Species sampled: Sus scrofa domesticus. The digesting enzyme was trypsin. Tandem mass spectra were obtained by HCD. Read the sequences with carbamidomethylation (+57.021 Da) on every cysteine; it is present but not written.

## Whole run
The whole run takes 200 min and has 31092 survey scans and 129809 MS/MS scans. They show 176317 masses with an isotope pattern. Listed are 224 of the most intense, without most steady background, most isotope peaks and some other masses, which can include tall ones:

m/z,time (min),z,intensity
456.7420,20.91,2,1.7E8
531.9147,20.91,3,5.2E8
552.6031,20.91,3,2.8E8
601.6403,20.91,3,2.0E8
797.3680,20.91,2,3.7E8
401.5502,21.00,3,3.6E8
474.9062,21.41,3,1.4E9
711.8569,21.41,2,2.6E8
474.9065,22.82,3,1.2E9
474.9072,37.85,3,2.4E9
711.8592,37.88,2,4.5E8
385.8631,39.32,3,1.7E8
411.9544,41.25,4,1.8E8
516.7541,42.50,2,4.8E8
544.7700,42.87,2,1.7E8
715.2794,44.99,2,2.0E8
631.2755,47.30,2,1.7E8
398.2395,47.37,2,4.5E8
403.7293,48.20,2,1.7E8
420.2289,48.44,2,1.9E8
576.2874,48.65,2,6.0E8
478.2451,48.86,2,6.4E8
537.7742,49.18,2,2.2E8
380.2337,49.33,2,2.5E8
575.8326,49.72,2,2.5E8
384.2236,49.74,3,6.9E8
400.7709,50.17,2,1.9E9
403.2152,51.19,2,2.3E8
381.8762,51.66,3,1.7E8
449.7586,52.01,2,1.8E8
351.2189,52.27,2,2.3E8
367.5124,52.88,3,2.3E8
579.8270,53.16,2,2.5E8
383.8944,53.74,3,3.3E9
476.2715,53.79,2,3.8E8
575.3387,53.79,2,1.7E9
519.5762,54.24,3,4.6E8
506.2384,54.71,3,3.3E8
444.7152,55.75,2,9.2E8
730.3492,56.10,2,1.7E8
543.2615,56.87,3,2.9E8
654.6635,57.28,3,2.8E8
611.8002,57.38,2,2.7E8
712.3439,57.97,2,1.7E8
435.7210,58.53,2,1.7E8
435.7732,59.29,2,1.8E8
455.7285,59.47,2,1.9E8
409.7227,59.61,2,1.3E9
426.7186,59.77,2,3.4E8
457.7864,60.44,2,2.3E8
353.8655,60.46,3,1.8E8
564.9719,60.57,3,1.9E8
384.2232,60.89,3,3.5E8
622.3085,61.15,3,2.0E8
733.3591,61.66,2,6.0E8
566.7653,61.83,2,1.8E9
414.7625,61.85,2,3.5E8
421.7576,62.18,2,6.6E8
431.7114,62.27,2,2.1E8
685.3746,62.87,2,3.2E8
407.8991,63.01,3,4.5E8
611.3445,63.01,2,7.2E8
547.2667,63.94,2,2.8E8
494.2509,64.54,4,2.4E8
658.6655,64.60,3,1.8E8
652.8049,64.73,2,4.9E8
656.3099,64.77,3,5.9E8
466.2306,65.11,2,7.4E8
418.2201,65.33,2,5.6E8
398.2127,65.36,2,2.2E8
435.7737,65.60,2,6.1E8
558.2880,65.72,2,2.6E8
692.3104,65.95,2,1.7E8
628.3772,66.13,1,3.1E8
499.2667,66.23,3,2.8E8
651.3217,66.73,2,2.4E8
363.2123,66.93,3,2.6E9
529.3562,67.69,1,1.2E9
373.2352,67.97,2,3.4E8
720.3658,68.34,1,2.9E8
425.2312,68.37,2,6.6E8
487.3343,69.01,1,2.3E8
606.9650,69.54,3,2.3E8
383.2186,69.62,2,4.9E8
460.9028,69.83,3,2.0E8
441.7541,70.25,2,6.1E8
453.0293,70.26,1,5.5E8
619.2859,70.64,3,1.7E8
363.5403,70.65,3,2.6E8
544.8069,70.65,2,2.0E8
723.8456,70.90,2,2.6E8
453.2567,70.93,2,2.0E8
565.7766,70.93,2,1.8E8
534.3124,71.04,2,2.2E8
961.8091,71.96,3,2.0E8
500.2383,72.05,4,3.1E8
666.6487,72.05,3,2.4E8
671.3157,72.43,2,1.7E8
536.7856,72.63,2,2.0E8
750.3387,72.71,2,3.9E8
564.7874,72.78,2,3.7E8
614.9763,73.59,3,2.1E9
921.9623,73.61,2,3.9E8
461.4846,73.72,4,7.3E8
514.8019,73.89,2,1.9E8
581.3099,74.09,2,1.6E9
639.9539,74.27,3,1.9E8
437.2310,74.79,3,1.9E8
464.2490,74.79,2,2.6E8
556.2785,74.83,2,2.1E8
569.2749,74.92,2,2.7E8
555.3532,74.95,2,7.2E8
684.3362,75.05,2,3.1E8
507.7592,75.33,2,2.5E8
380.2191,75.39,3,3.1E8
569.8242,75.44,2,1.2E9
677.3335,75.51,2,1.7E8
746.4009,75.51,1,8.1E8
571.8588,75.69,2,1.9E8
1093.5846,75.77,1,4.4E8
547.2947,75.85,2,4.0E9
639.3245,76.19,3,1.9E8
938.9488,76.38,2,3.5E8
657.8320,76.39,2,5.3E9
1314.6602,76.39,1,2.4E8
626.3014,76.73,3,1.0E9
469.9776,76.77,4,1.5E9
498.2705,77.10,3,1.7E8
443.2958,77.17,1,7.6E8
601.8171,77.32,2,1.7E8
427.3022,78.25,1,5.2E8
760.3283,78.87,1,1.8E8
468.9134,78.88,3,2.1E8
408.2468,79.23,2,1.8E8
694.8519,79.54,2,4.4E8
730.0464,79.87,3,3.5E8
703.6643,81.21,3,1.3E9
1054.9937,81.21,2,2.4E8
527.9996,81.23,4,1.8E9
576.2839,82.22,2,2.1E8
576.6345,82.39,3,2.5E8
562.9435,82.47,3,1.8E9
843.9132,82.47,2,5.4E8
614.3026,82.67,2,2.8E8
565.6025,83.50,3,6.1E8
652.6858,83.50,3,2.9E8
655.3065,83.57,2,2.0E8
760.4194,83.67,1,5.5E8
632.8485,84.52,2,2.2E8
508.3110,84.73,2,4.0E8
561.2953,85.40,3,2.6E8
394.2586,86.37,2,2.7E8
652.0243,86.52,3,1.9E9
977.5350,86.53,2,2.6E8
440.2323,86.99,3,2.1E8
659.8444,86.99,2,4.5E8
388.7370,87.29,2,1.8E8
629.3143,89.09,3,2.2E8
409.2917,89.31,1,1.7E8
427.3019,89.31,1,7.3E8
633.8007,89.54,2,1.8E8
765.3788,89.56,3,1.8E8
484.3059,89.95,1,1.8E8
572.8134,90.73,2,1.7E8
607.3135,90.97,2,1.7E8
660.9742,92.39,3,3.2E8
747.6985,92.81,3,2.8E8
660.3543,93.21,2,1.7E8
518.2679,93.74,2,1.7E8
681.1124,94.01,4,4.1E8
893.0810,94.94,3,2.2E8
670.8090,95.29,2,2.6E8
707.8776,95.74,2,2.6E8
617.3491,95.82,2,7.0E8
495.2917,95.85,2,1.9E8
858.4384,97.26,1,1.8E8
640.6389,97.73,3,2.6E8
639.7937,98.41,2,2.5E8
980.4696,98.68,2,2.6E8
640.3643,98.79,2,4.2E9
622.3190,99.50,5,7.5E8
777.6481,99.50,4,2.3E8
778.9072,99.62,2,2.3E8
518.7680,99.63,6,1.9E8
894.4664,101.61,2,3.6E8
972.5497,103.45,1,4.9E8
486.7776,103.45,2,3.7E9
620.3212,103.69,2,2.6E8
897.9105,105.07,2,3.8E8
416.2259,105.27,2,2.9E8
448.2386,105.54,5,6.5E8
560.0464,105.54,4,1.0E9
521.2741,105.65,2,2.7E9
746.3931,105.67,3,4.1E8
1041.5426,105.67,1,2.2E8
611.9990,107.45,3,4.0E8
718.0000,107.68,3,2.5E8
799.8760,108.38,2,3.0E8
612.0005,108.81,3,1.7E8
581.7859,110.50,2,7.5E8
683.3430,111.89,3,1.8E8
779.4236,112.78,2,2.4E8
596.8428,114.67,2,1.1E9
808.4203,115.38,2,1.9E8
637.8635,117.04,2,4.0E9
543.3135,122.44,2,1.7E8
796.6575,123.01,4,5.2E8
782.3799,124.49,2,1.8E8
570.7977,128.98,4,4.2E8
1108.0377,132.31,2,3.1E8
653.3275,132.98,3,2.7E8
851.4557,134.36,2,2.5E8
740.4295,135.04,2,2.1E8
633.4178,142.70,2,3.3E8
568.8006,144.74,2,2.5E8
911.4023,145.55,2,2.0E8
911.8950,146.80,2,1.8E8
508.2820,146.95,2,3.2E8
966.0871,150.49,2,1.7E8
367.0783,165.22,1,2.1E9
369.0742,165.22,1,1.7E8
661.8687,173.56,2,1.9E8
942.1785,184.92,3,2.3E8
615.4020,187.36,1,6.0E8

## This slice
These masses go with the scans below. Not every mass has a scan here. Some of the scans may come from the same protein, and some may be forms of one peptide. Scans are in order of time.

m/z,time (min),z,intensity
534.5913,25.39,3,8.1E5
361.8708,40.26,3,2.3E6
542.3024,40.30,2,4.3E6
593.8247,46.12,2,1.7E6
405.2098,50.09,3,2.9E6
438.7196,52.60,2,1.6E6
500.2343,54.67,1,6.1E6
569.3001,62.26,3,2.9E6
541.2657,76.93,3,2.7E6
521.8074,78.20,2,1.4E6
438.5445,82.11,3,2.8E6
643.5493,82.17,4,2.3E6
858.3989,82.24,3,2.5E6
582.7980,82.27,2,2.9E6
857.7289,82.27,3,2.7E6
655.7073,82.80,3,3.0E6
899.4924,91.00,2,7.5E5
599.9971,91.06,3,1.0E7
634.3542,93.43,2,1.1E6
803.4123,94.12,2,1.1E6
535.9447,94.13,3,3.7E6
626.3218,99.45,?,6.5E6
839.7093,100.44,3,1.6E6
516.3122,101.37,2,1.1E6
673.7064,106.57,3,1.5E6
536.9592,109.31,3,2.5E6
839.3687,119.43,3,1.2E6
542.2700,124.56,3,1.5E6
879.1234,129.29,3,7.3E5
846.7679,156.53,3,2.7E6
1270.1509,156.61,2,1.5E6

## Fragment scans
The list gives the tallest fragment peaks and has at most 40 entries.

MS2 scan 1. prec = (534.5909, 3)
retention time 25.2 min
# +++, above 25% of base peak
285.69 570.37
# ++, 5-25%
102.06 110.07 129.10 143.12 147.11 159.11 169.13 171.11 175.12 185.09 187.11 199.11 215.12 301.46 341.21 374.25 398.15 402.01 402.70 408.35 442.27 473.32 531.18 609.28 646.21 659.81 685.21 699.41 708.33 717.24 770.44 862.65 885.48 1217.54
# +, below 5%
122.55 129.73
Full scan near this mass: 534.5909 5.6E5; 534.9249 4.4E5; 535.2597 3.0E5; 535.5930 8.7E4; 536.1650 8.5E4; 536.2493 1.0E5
Interpretation: VSPTGCDDAEPVARK (prob. 99%)
Assignments: 147.11 y1, 374.25 y3, 473.32 y4, 570.37 y5, 285.69 y5++, 699.41 y6, 770.44 y7, 885.48 y8, 1217.54 y11, 609.28 y11++, 659.81 y12++, 708.33 y13++, 187.11 b2, 129.10 y1-H2O, 341.21 y6-H2O++, 159.11 a2, 143.12 int. VA-CO, 171.11 int. VA, 185.09 int. SP, 199.11 int. PT, 531.18 int. PTGCD, 646.21 int. PTGCDD, 102.06 immonium E

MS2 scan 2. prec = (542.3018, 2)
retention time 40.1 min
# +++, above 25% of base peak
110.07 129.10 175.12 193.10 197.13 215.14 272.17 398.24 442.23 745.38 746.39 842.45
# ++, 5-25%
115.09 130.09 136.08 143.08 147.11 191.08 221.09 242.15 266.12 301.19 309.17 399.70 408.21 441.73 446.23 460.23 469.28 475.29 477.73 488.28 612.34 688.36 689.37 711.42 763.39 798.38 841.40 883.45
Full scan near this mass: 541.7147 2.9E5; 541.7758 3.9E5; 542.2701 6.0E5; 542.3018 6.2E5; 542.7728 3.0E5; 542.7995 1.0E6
Interpretation: AAVMVHQLSK (prob. 99%)
Assignments: 147.11 y1, 475.29 y4, 612.34 y5, 711.42 y6, 842.45 y7, 143.08 b2, 242.15 b3, 129.10 y1-H2O, 130.09 y1-NH3, 115.09 a2, 110.07 immonium H

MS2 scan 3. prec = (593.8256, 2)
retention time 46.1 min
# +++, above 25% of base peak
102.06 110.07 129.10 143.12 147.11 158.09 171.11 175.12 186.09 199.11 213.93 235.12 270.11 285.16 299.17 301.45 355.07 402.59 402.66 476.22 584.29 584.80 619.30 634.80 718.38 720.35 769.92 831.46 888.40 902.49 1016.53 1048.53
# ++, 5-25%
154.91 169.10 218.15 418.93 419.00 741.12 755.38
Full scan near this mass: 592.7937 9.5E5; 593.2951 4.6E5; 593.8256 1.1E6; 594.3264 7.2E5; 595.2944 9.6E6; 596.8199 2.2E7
Interpretation: VANALVQNTEK (prob. 99%)
Assignments: 147.11 y1, 619.30 y5, 718.38 y6, 831.46 y7, 902.49 y8, 1016.53 y9, 171.11 b2, 285.16 b3, 129.10 y1-H2O, 143.12 a2, 299.17 int. NAL, 102.06 immonium E

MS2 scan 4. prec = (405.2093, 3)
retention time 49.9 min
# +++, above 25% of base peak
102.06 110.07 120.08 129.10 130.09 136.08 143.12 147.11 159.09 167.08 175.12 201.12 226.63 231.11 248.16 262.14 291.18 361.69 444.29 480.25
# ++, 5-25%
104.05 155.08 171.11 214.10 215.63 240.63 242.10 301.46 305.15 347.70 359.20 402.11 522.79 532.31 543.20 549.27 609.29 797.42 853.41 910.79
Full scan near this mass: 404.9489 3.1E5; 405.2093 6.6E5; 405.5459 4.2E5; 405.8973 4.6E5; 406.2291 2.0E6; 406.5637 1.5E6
Interpretation: RWHELMVDK (prob. 99%)
Assignments: 147.11 y1, 262.14 y2, 480.25 b3, 240.63 b3++, 609.29 b4, 305.15 b4++, 361.69 b5++, 853.41 b6, 129.10 y1-H2O, 130.09 y1-NH3, 102.06 immonium E, 104.05 immonium M, 110.07 immonium H, 159.09 immonium W

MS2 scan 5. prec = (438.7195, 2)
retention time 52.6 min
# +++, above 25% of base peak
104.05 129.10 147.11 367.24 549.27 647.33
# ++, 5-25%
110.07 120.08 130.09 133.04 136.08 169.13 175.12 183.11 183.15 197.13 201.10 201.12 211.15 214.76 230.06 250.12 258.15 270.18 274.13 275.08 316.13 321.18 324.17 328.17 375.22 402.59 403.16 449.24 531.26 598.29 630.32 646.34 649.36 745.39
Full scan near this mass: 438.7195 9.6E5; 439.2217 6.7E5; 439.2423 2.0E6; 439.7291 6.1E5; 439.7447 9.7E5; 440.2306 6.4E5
Interpretation: MPVPMSSK (prob. 90%)
Assignments: 147.11 y1, 321.18 y3, 549.27 y5, 745.39 y7, 328.17 b3, 129.10 y1-H2O, 130.09 y1-NH3, 531.26 y5-H2O, 630.32 y6-H2O, 201.10 a2, 316.13 int. PMS, 104.05 immonium M

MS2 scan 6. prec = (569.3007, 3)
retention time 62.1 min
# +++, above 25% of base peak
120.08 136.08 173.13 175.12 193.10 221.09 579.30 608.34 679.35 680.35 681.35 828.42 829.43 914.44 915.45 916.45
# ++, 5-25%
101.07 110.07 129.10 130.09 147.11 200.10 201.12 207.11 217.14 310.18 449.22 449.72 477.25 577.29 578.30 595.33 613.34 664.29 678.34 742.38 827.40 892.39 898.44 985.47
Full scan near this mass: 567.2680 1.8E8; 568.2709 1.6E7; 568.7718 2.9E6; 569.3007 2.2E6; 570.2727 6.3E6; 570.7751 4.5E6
Interpretation: LRNAGTEQDLGIQYK (prob. 99%)
Assignments: 147.11 y1, 310.18 y2, 608.34 y5, 613.34 b6, 742.38 b7, 985.47 b9, 578.30 b11++, 129.10 y1-H2O, 130.09 y1-NH3, 595.33 b6-H2O, 101.07 immonium Q, 136.08 immonium Y

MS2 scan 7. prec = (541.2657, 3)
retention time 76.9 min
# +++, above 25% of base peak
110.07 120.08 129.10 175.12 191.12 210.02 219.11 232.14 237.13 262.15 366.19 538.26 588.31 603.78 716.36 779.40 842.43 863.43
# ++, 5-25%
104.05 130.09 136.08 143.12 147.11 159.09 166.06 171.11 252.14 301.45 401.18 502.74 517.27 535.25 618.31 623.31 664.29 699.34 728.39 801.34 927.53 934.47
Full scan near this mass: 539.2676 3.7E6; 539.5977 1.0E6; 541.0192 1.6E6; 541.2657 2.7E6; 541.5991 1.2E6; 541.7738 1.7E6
Interpretation: VHVLWWHESADSR (prob. 99%)
Assignments: 175.12 y1, 262.15 y2, 535.25 y5, 664.29 y6, 801.34 y7, 401.18 y7++, 237.13 b2, 623.31 b10++, 110.07 immonium H, 159.09 immonium W
Probably co-isolated: FAFQAEVNR (2+, m/z 541.27): 219.11 b2, 517.27 y4, 588.31 y5, 716.36 y6, 863.43 y7, 934.47 y8

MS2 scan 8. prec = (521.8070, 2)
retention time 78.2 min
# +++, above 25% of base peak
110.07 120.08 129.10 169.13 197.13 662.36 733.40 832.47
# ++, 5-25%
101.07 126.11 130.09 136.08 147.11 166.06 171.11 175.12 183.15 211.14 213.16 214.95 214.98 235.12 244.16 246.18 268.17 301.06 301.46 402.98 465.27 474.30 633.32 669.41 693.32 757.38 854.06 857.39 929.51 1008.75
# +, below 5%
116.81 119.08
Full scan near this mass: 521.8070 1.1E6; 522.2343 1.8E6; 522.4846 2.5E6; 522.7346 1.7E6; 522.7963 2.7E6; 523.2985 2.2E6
Interpretation: IPVAGMVVTR (prob. 99%)
Assignments: 175.12 y1, 474.30 y4, 662.36 y6, 733.40 y7, 832.47 y8, 929.51 y9, 465.27 y9++, 211.14 b2, 183.15 a2, 268.17 int. PVA

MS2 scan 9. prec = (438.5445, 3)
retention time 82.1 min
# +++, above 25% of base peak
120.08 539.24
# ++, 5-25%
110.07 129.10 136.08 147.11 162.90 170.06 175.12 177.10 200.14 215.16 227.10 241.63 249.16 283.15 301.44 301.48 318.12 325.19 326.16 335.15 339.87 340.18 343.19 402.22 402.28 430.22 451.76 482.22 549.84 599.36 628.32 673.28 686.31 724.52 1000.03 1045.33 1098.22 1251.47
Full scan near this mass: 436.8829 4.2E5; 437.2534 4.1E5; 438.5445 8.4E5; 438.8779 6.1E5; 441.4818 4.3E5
Interpretation: WRSPTFGFCR (prob. 99%)
Assignments: 175.12 y1, 335.15 y2, 482.22 y3, 539.24 y4, 686.31 y5, 343.19 b2, 430.22 b3, 628.32 b5, 318.12 y2-NH3, 326.16 b2-NH3, 402.22 a3, 120.08 immonium F

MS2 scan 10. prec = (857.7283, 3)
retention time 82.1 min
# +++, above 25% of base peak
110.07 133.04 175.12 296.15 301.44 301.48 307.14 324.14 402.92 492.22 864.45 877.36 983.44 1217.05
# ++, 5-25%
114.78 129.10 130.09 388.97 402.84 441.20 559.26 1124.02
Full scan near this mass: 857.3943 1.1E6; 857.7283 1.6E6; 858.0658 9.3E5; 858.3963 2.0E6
Interpretation: HWDDCEPAVSTRPSDIVIGQCK at M+1 (prob. 90%)
Assignments: 307.14 y2, 492.22 y4, 864.45 y16++, 1124.02 y20++, 1217.05 y21++, 324.14 b2, 877.36 b15++, 983.44 b17++, 129.10 y1-H2O, 130.09 y1-NH3, 296.15 a2, 110.07 immonium H, 133.04 immonium C(cam)

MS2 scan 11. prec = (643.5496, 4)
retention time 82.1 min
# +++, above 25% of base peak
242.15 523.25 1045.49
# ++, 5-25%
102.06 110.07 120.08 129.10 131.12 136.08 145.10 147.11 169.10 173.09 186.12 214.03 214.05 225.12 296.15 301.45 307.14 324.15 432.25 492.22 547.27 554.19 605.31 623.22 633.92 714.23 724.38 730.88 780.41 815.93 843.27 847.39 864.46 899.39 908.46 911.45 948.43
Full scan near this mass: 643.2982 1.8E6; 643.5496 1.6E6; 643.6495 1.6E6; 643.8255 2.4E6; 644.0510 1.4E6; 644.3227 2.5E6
Interpretation: HWDDCEPAVSTRPSDIVIGQCK at M+1 (prob. 99%)
Assignments: 147.11 y1, 307.14 y2, 492.22 y4, 605.31 y5, 730.88 y13++, 780.41 y14++, 815.93 y15++, 864.46 y16++, 324.15 b2, 554.19 b4, 714.23 b5, 843.27 b6, 129.10 y1-H2O, 296.15 a2, 102.06 immonium E, 110.07 immonium H

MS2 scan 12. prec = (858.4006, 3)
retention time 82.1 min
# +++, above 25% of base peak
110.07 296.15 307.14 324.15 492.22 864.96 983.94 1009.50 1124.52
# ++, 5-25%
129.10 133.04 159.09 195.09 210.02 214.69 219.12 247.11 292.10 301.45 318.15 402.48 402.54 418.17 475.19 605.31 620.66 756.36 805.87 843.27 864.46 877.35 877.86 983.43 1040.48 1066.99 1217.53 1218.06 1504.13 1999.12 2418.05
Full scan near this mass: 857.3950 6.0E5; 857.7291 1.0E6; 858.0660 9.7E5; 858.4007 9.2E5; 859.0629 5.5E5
Interpretation: HWDDCEPAVSTRPSDIVIGQCK at M+3 (prob. 60%); else another sequence or form (prob. 40%)
Assignments: 307.14 y2, 492.22 y4, 605.31 y5, 864.46 y16++, 324.15 b2, 843.27 b6, 983.43 b17++, 129.10 y1-H2O, 418.17 y3-NH3, 475.19 y4-NH3, 296.15 a2, 110.07 immonium H, 133.04 immonium C(cam), 159.09 immonium W, 864.96 y16++ isotope, 983.94 b17++ isotope

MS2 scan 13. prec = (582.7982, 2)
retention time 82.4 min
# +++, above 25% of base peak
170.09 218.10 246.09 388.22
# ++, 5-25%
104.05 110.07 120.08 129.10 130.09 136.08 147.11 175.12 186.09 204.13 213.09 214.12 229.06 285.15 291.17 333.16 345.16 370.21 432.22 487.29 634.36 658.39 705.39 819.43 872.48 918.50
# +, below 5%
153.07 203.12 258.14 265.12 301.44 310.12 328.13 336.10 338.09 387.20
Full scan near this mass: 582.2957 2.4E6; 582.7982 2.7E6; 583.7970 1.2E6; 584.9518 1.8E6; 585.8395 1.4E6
Interpretation: NMVNAFVPSGK at M+1 (prob. 99%)
Assignments: 147.11 y1, 204.13 y2, 291.17 y3, 388.22 y4, 487.29 y5, 634.36 y6, 705.39 y7, 819.43 y8, 918.50 y9, 246.09 b2, 345.16 b3, 129.10 y1-H2O, 130.09 y1-NH3, 370.21 y4-H2O, 229.06 b2-NH3, 328.13 b3-NH3, 218.10 a2, 186.09 int. NA, 214.12 int. VN, 285.15 int. VNA, 333.16 int. NAF, 432.22 int. VNAF, 104.05 immonium M, 120.08 immonium F

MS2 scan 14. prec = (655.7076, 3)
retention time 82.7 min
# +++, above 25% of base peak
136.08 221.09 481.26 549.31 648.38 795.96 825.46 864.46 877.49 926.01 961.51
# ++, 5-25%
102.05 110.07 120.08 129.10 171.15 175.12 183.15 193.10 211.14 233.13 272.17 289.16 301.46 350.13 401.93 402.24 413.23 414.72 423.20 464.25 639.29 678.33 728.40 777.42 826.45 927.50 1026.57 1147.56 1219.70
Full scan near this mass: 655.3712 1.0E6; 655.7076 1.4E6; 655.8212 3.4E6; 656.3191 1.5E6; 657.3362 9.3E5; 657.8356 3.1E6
Interpretation: IPYGGTRPVVVPGNATIPR at M+1 (prob. 90%)
Assignments: 175.12 y1, 272.17 y2, 728.40 y7, 825.46 y8, 413.23 y8++, 795.96 y16++, 877.49 y17++, 926.01 y18++, 211.14 b2, 183.15 a2, 136.08 immonium Y

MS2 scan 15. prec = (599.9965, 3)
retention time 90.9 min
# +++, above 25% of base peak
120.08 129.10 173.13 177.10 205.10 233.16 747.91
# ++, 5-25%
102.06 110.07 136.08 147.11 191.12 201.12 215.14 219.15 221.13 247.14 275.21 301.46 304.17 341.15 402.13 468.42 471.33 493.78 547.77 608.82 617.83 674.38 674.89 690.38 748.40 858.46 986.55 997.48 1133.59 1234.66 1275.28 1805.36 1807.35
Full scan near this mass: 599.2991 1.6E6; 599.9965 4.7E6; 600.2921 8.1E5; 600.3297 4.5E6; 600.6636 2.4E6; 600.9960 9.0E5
Interpretation: GFVFITFKEEEPVKK (prob. 99%)
Assignments: 147.11 y1, 275.21 y2, 471.33 y4, 858.46 y7, 986.55 y8, 493.78 y8++, 1234.66 y10, 617.83 y10++, 674.38 y11++, 747.91 y12++, 205.10 b2, 304.17 b3, 129.10 y1-H2O, 177.10 a2, 215.14 int. IT, 219.15 int. FV-CO, 247.14 int. FV, 102.06 immonium E, 120.08 immonium F

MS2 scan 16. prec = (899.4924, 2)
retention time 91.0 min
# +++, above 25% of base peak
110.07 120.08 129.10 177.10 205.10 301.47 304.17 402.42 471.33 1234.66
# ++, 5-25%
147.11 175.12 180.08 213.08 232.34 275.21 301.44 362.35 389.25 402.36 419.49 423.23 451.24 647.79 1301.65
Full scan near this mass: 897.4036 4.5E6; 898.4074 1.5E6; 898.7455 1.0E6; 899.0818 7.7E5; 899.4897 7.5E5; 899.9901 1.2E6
Same neutral mass as scan 15, in a different charge state and at about the same time. Shared peaks include that scan's b2, b3, y1, y2, y4 and y10.
Interpretation: GFVFITFKEEEPVKK (prob. 99%)
Assignments: 147.11 y1, 275.21 y2, 471.33 y4, 1234.66 y10, 205.10 b2, 304.17 b3, 451.24 b4, 129.10 y1-H2O, 177.10 a2, 120.08 immonium F

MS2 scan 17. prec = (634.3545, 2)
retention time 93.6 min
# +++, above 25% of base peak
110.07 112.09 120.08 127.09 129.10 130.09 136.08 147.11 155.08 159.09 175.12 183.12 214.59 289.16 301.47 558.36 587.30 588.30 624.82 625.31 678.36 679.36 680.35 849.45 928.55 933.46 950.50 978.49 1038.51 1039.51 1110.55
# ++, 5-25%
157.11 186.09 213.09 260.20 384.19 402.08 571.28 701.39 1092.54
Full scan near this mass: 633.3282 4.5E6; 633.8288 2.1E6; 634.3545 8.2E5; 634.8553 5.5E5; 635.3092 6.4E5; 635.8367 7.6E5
Interpretation: GPNAEQLGQLLK (prob. 90%)
Assignments: 147.11 y1, 260.20 y2, 558.36 y5, 928.55 y8, 155.08 b2, 129.10 y1-H2O, 130.09 y1-NH3, 127.09 a2

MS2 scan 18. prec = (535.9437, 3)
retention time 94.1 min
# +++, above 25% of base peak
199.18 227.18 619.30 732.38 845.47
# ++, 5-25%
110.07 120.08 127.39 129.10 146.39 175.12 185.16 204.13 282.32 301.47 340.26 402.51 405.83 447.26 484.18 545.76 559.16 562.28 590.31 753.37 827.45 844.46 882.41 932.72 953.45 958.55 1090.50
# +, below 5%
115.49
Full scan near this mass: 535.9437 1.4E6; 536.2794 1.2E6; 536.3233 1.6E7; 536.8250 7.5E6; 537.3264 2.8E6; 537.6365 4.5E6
Interpretation: LVGVFHAEYGMLNR (prob. 99%)
Assignments: 175.12 y1, 590.31 y5, 753.37 y6, 882.41 y7, 953.45 y8, 1090.50 y9, 545.76 y9++, 619.30 y10++, 185.16 a2, 110.07 immonium H, 120.08 immonium F

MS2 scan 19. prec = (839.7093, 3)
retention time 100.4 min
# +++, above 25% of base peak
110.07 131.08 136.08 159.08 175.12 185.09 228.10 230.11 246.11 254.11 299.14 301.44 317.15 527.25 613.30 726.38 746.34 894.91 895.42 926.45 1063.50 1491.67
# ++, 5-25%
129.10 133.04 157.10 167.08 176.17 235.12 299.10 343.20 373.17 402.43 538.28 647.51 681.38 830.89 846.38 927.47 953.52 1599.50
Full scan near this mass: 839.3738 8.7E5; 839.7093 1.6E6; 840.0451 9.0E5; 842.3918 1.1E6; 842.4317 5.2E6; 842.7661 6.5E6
Interpretation: SASAYCSPSLPAEMHMEQSLYR at M+2 (prob. 90%)
Assignments: 175.12 y1, 926.45 y7, 1063.50 y8, 1491.67 y12, 746.34 y12++, 846.38 y14++, 894.91 y15++, 159.08 b2, 246.11 b3, 317.15 b4, 228.10 b3-H2O, 299.14 b4-H2O, 131.08 a2, 157.10 int. SP-CO, 167.08 int. SP-H2O, 185.09 int. SP, 230.11 int. ASA, 110.07 immonium H, 133.04 immonium C(cam), 136.08 immonium Y

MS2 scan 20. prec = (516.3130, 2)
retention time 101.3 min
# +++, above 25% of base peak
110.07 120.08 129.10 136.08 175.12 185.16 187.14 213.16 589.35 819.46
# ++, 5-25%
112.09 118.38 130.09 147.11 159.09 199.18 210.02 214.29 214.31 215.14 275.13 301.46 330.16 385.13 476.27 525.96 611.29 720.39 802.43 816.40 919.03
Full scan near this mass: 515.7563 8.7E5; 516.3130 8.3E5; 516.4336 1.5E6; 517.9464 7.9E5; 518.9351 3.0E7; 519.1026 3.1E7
Interpretation: VIVMLSELK (prob. 95%)
Assignments: 147.11 y1, 476.27 y4, 589.35 y5, 720.39 y6, 819.46 y7, 213.16 b2, 129.10 y1-H2O, 130.09 y1-NH3, 802.43 y7-NH3, 185.16 a2

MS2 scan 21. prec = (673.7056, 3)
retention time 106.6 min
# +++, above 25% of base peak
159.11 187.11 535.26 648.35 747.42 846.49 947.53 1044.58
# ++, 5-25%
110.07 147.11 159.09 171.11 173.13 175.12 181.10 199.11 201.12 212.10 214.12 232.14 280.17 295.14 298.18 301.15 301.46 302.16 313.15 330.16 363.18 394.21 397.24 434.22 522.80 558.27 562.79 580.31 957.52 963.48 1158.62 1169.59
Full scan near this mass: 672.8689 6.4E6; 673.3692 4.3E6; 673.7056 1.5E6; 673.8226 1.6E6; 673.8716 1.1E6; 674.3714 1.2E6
Interpretation: TPGGAVPLHLIYPSVENVR (prob. 50%); else another sequence or form (prob. 50%)
Assignments: 175.12 y1, 963.48 y8, 199.11 b2, 313.15 b4, 580.31 b7, 181.10 b2-H2O, 295.14 b4-H2O, 171.11 a2, 110.07 immonium H

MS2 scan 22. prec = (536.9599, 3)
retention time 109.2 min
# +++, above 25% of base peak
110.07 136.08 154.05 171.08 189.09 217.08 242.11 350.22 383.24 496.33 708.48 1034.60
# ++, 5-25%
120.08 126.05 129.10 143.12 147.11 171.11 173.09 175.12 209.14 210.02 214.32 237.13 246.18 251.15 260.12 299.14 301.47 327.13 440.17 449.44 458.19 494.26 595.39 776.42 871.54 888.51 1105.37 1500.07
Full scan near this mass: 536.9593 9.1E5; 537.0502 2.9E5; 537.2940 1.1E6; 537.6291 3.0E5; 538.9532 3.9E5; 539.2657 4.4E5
Interpretation: SESTAVYYLVLHVK (prob. 99%)
Assignments: 147.11 y1, 246.18 y2, 383.24 y3, 496.33 y4, 595.39 y5, 708.48 y6, 871.54 y7, 1034.60 y8, 217.08 b2, 129.10 y1-H2O, 458.19 b5-H2O, 189.09 a2, 143.12 int. AV-CO, 171.11 int. AV, 173.09 int. TA, 209.14 int. HV-CO, 237.13 int. HV, 242.11 int. STA-H2O, 251.15 int. LH, 260.12 int. STA, 299.14 int. YY-CO, 327.13 int. YY, 350.22 int. VLH, 110.07 immonium H, 136.08 immonium Y

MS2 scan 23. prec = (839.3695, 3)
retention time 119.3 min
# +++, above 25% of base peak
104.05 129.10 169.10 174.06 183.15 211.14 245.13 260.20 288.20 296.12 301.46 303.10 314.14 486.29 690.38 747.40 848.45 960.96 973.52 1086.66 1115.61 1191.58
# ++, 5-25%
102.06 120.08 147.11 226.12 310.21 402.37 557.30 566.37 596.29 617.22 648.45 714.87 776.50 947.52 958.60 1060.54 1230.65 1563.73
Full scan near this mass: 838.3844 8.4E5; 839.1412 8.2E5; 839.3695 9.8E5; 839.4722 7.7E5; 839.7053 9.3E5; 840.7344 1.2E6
Interpretation: DGMEYPFIGEGEPHVDGEPGDLR (prob. 60%); else another sequence or form (prob. 40%)
Assignments: 288.20 y2, 557.30 y5, 1191.58 y11, 596.29 y11++, 1563.73 y15, 960.96 y18++, 102.06 immonium E, 104.05 immonium M, 120.08 immonium F

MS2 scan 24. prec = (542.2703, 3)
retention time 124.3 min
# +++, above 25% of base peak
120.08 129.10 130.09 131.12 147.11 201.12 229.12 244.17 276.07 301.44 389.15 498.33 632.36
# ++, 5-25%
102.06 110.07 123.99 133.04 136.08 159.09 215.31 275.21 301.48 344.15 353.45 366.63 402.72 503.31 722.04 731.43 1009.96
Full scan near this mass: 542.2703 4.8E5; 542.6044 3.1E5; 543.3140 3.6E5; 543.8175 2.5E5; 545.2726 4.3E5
Interpretation: LCDLEDFVEDLKK at M+1 (prob. 99%)
Assignments: 147.11 y1, 275.21 y2, 503.31 y4, 632.36 y5, 731.43 y6, 389.15 b3, 129.10 y1-H2O, 130.09 y1-NH3, 344.15 int. VED, 102.06 immonium E, 120.08 immonium F, 133.04 immonium C(cam)

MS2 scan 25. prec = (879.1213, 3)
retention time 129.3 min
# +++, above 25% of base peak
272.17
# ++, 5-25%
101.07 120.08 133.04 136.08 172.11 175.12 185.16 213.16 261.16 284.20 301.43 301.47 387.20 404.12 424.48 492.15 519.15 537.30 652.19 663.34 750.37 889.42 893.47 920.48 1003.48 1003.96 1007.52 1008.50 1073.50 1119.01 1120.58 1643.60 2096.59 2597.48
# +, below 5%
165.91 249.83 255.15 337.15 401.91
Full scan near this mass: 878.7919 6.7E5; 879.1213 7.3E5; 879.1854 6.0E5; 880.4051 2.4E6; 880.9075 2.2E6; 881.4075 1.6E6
Interpretation: VLAAGGLGQGSGSGQSSVLSGISLYDPR at M+2 (prob. 85%); else another sequence or form (prob. 15%)
Assignments: 175.12 y1, 272.17 y2, 387.20 y3, 663.34 y5, 750.37 y6, 920.48 y8, 1007.52 y9, 1120.58 y10, 213.16 b2, 284.20 b3, 255.15 y2-NH3, 893.47 b11-H2O, 185.16 a2, 101.07 immonium Q, 136.08 immonium Y

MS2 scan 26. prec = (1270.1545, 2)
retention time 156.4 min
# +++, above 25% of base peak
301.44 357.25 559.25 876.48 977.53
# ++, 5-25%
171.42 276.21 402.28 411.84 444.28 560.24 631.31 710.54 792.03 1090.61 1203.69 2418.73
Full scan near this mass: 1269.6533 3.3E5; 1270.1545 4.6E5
Interpretation: ESVNFLGSQQNMLLTPTSFSPLK at M+1 (prob. 85%); else another sequence or form (prob. 15%)
Assignments: 357.25 y3, 444.28 y4, 876.48 y8, 977.53 y9, 1090.61 y10, 1203.69 y11, 559.25 b5-H2O, 560.24 b5-NH3

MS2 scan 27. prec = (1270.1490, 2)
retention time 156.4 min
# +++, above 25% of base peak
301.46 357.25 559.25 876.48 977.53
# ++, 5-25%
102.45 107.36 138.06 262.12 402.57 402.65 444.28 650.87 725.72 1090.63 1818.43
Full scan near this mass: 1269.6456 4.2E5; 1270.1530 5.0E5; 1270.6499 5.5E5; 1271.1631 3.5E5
Interpretation: ESVNFLGSQQNMLLTPTSFSPLK at M+1 (prob. 55%); else another sequence or form (prob. 45%)
Assignments: 357.25 y3, 444.28 y4, 876.48 y8, 977.53 y9, 559.25 b5-H2O, 262.12 int. NF

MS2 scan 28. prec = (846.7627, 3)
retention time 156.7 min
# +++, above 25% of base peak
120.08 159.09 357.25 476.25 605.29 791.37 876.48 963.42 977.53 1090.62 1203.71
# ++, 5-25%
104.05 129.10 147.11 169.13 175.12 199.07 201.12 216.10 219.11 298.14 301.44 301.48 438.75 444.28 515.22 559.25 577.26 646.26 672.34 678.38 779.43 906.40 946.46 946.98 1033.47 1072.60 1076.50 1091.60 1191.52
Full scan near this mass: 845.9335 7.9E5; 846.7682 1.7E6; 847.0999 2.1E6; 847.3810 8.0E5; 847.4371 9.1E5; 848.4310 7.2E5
Interpretation: ESVNFLGSQQNMLLTPTSFSPLK (prob. 90%)
Assignments: 147.11 y1, 357.25 y3, 444.28 y4, 678.38 y6, 779.43 y7, 876.48 y8, 438.75 y8++, 977.53 y9, 1090.62 y10, 1203.71 y11, 577.26 b5, 129.10 y1-H2O, 1072.60 y10-H2O, 199.07 b2-H2O, 298.14 b3-H2O, 559.25 b5-H2O, 672.34 b6-H2O, 216.10 int. SQ, 104.05 immonium M, 120.08 immonium F

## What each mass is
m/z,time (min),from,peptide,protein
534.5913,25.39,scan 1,VSPTGCDDAEPVARK,Histidine-rich glycoprotein (A0A8D1ISJ5)
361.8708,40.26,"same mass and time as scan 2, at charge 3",AAVMVHQLSK,CTNNB1
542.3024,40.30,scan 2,AAVMVHQLSK,CTNNB1
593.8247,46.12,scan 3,VANALVQNTEK,Serine/threonine-protein phosphatase 6 regulatory subunit 1 (A0A8D0MGF2)
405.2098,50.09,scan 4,RWHELMVDK,FRG1
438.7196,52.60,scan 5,MPVPMSSK,KIAA1217 (A0A8D1K6K5)
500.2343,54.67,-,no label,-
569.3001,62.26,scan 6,LRNAGTEQDLGIQYK,CTNNA1
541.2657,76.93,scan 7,VHVLWWHESADSR,a variant or close relative of Protein NipSnap homolog 3A isoform 1 (A0A4X1VE34)
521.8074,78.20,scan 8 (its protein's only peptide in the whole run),IPVAGMVVTR,ARHGEF6 (rests on one peptide)
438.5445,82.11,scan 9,WRSPTFGFCR,Histidine-rich glycoprotein (A0A8D1ISJ5)
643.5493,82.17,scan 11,HWDDCEPAVSTRPSDIVIGQCK at M+1,Histidine-rich glycoprotein (A0A8D1ISJ5)
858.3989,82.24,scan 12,HWDDCEPAVSTRPSDIVIGQCK at M+3 (uncertain),"Histidine-rich glycoprotein (A0A8D1ISJ5), if the peptide is right"
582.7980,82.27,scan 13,NMVNAFVPSGK at M+1,FRG1
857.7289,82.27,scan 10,HWDDCEPAVSTRPSDIVIGQCK at M+1,Histidine-rich glycoprotein (A0A8D1ISJ5)
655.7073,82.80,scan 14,IPYGGTRPVVVPGNATIPR at M+1,KIAA1217 (A0A8D1K6K5)
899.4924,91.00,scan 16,GFVFITFKEEEPVKK,Heterogeneous nuclear ribonucleoprotein A/B (A0A8D0PR12)
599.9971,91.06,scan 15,GFVFITFKEEEPVKK,Heterogeneous nuclear ribonucleoprotein A/B (A0A8D0PR12)
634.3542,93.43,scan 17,GPNAEQLGQLLK,Serine/threonine-protein phosphatase 6 regulatory subunit 1 (A0A8D0MGF2)
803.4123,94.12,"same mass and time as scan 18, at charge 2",LVGVFHAEYGMLNR,Protein NipSnap homolog 3A isoform 1 (A0A4X1VE34)
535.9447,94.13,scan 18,LVGVFHAEYGMLNR,Protein NipSnap homolog 3A isoform 1 (A0A4X1VE34)
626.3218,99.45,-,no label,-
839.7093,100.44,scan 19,SASAYCSPSLPAEMHMEQSLYR at M+2,KIAA1217 (A0A8D1K6K5)
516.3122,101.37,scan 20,VIVMLSELK,PTPRC
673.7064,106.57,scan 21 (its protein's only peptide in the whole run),TPGGAVPLHLIYPSVENVR (only a guess),"TDP1, if the peptide is right (rests on one peptide)"
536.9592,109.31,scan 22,SESTAVYYLVLHVK,Histidine-rich glycoprotein (A0A8D1ISJ5)
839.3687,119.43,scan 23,DGMEYPFIGEGEPHVDGEPGDLR (uncertain),"DNAJB11, if the peptide is right"
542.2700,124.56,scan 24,LCDLEDFVEDLKK at M+1,KIAA1217 (A0A8D1K6K5)
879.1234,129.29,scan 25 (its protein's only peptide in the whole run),VLAAGGLGQGSGSGQSSVLSGISLYDPR at M+2,Zinc finger CCCH domain-containing protein 4 (A0A4X1W327) (rests on one peptide)
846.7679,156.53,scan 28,ESVNFLGSQQNMLLTPTSFSPLK,a variant or close relative of Protein NipSnap homolog 3A isoform 1 (A0A4X1VE34)
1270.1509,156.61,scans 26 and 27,ESVNFLGSQQNMLLTPTSFSPLK at M+1,a variant or close relative of Protein NipSnap homolog 3A isoform 1 (A0A4X1VE34)

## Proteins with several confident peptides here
- Scans 1, 9, 10, 11 and 22: 4 peptides of Histidine-rich glycoprotein (A0A8D1ISJ5). These scans cover residues 22-36, 64-77, 88-109 and 210-219 of its 561 residues. Scan 12 may belong here too.
- Scans 3 and 17: 2 peptides of Serine/threonine-protein phosphatase 6 regulatory subunit 1 (A0A8D0MGF2). These scans cover residues 554-576 of its 964 residues.
- Scans 4 and 13: 2 peptides of Acid ceramidase (FRG1, A0A8D0NXU0). These scans cover residues 189-197 and 210-220 of its 523 residues.
- Scans 5, 14, 19 and 24: 4 peptides of KIAA1217 (KIAA1217, A0A8D1K6K5). These scans cover residues 329-347, 430-451, 724-736 and 1737-1744 of its 1931 residues.
- Scans 7, 18, 26 and 28: 3 peptides of Protein NipSnap homolog 3A isoform 1 (A0A4X1VE34) or of its close relatives. Scan 27 may belong here too.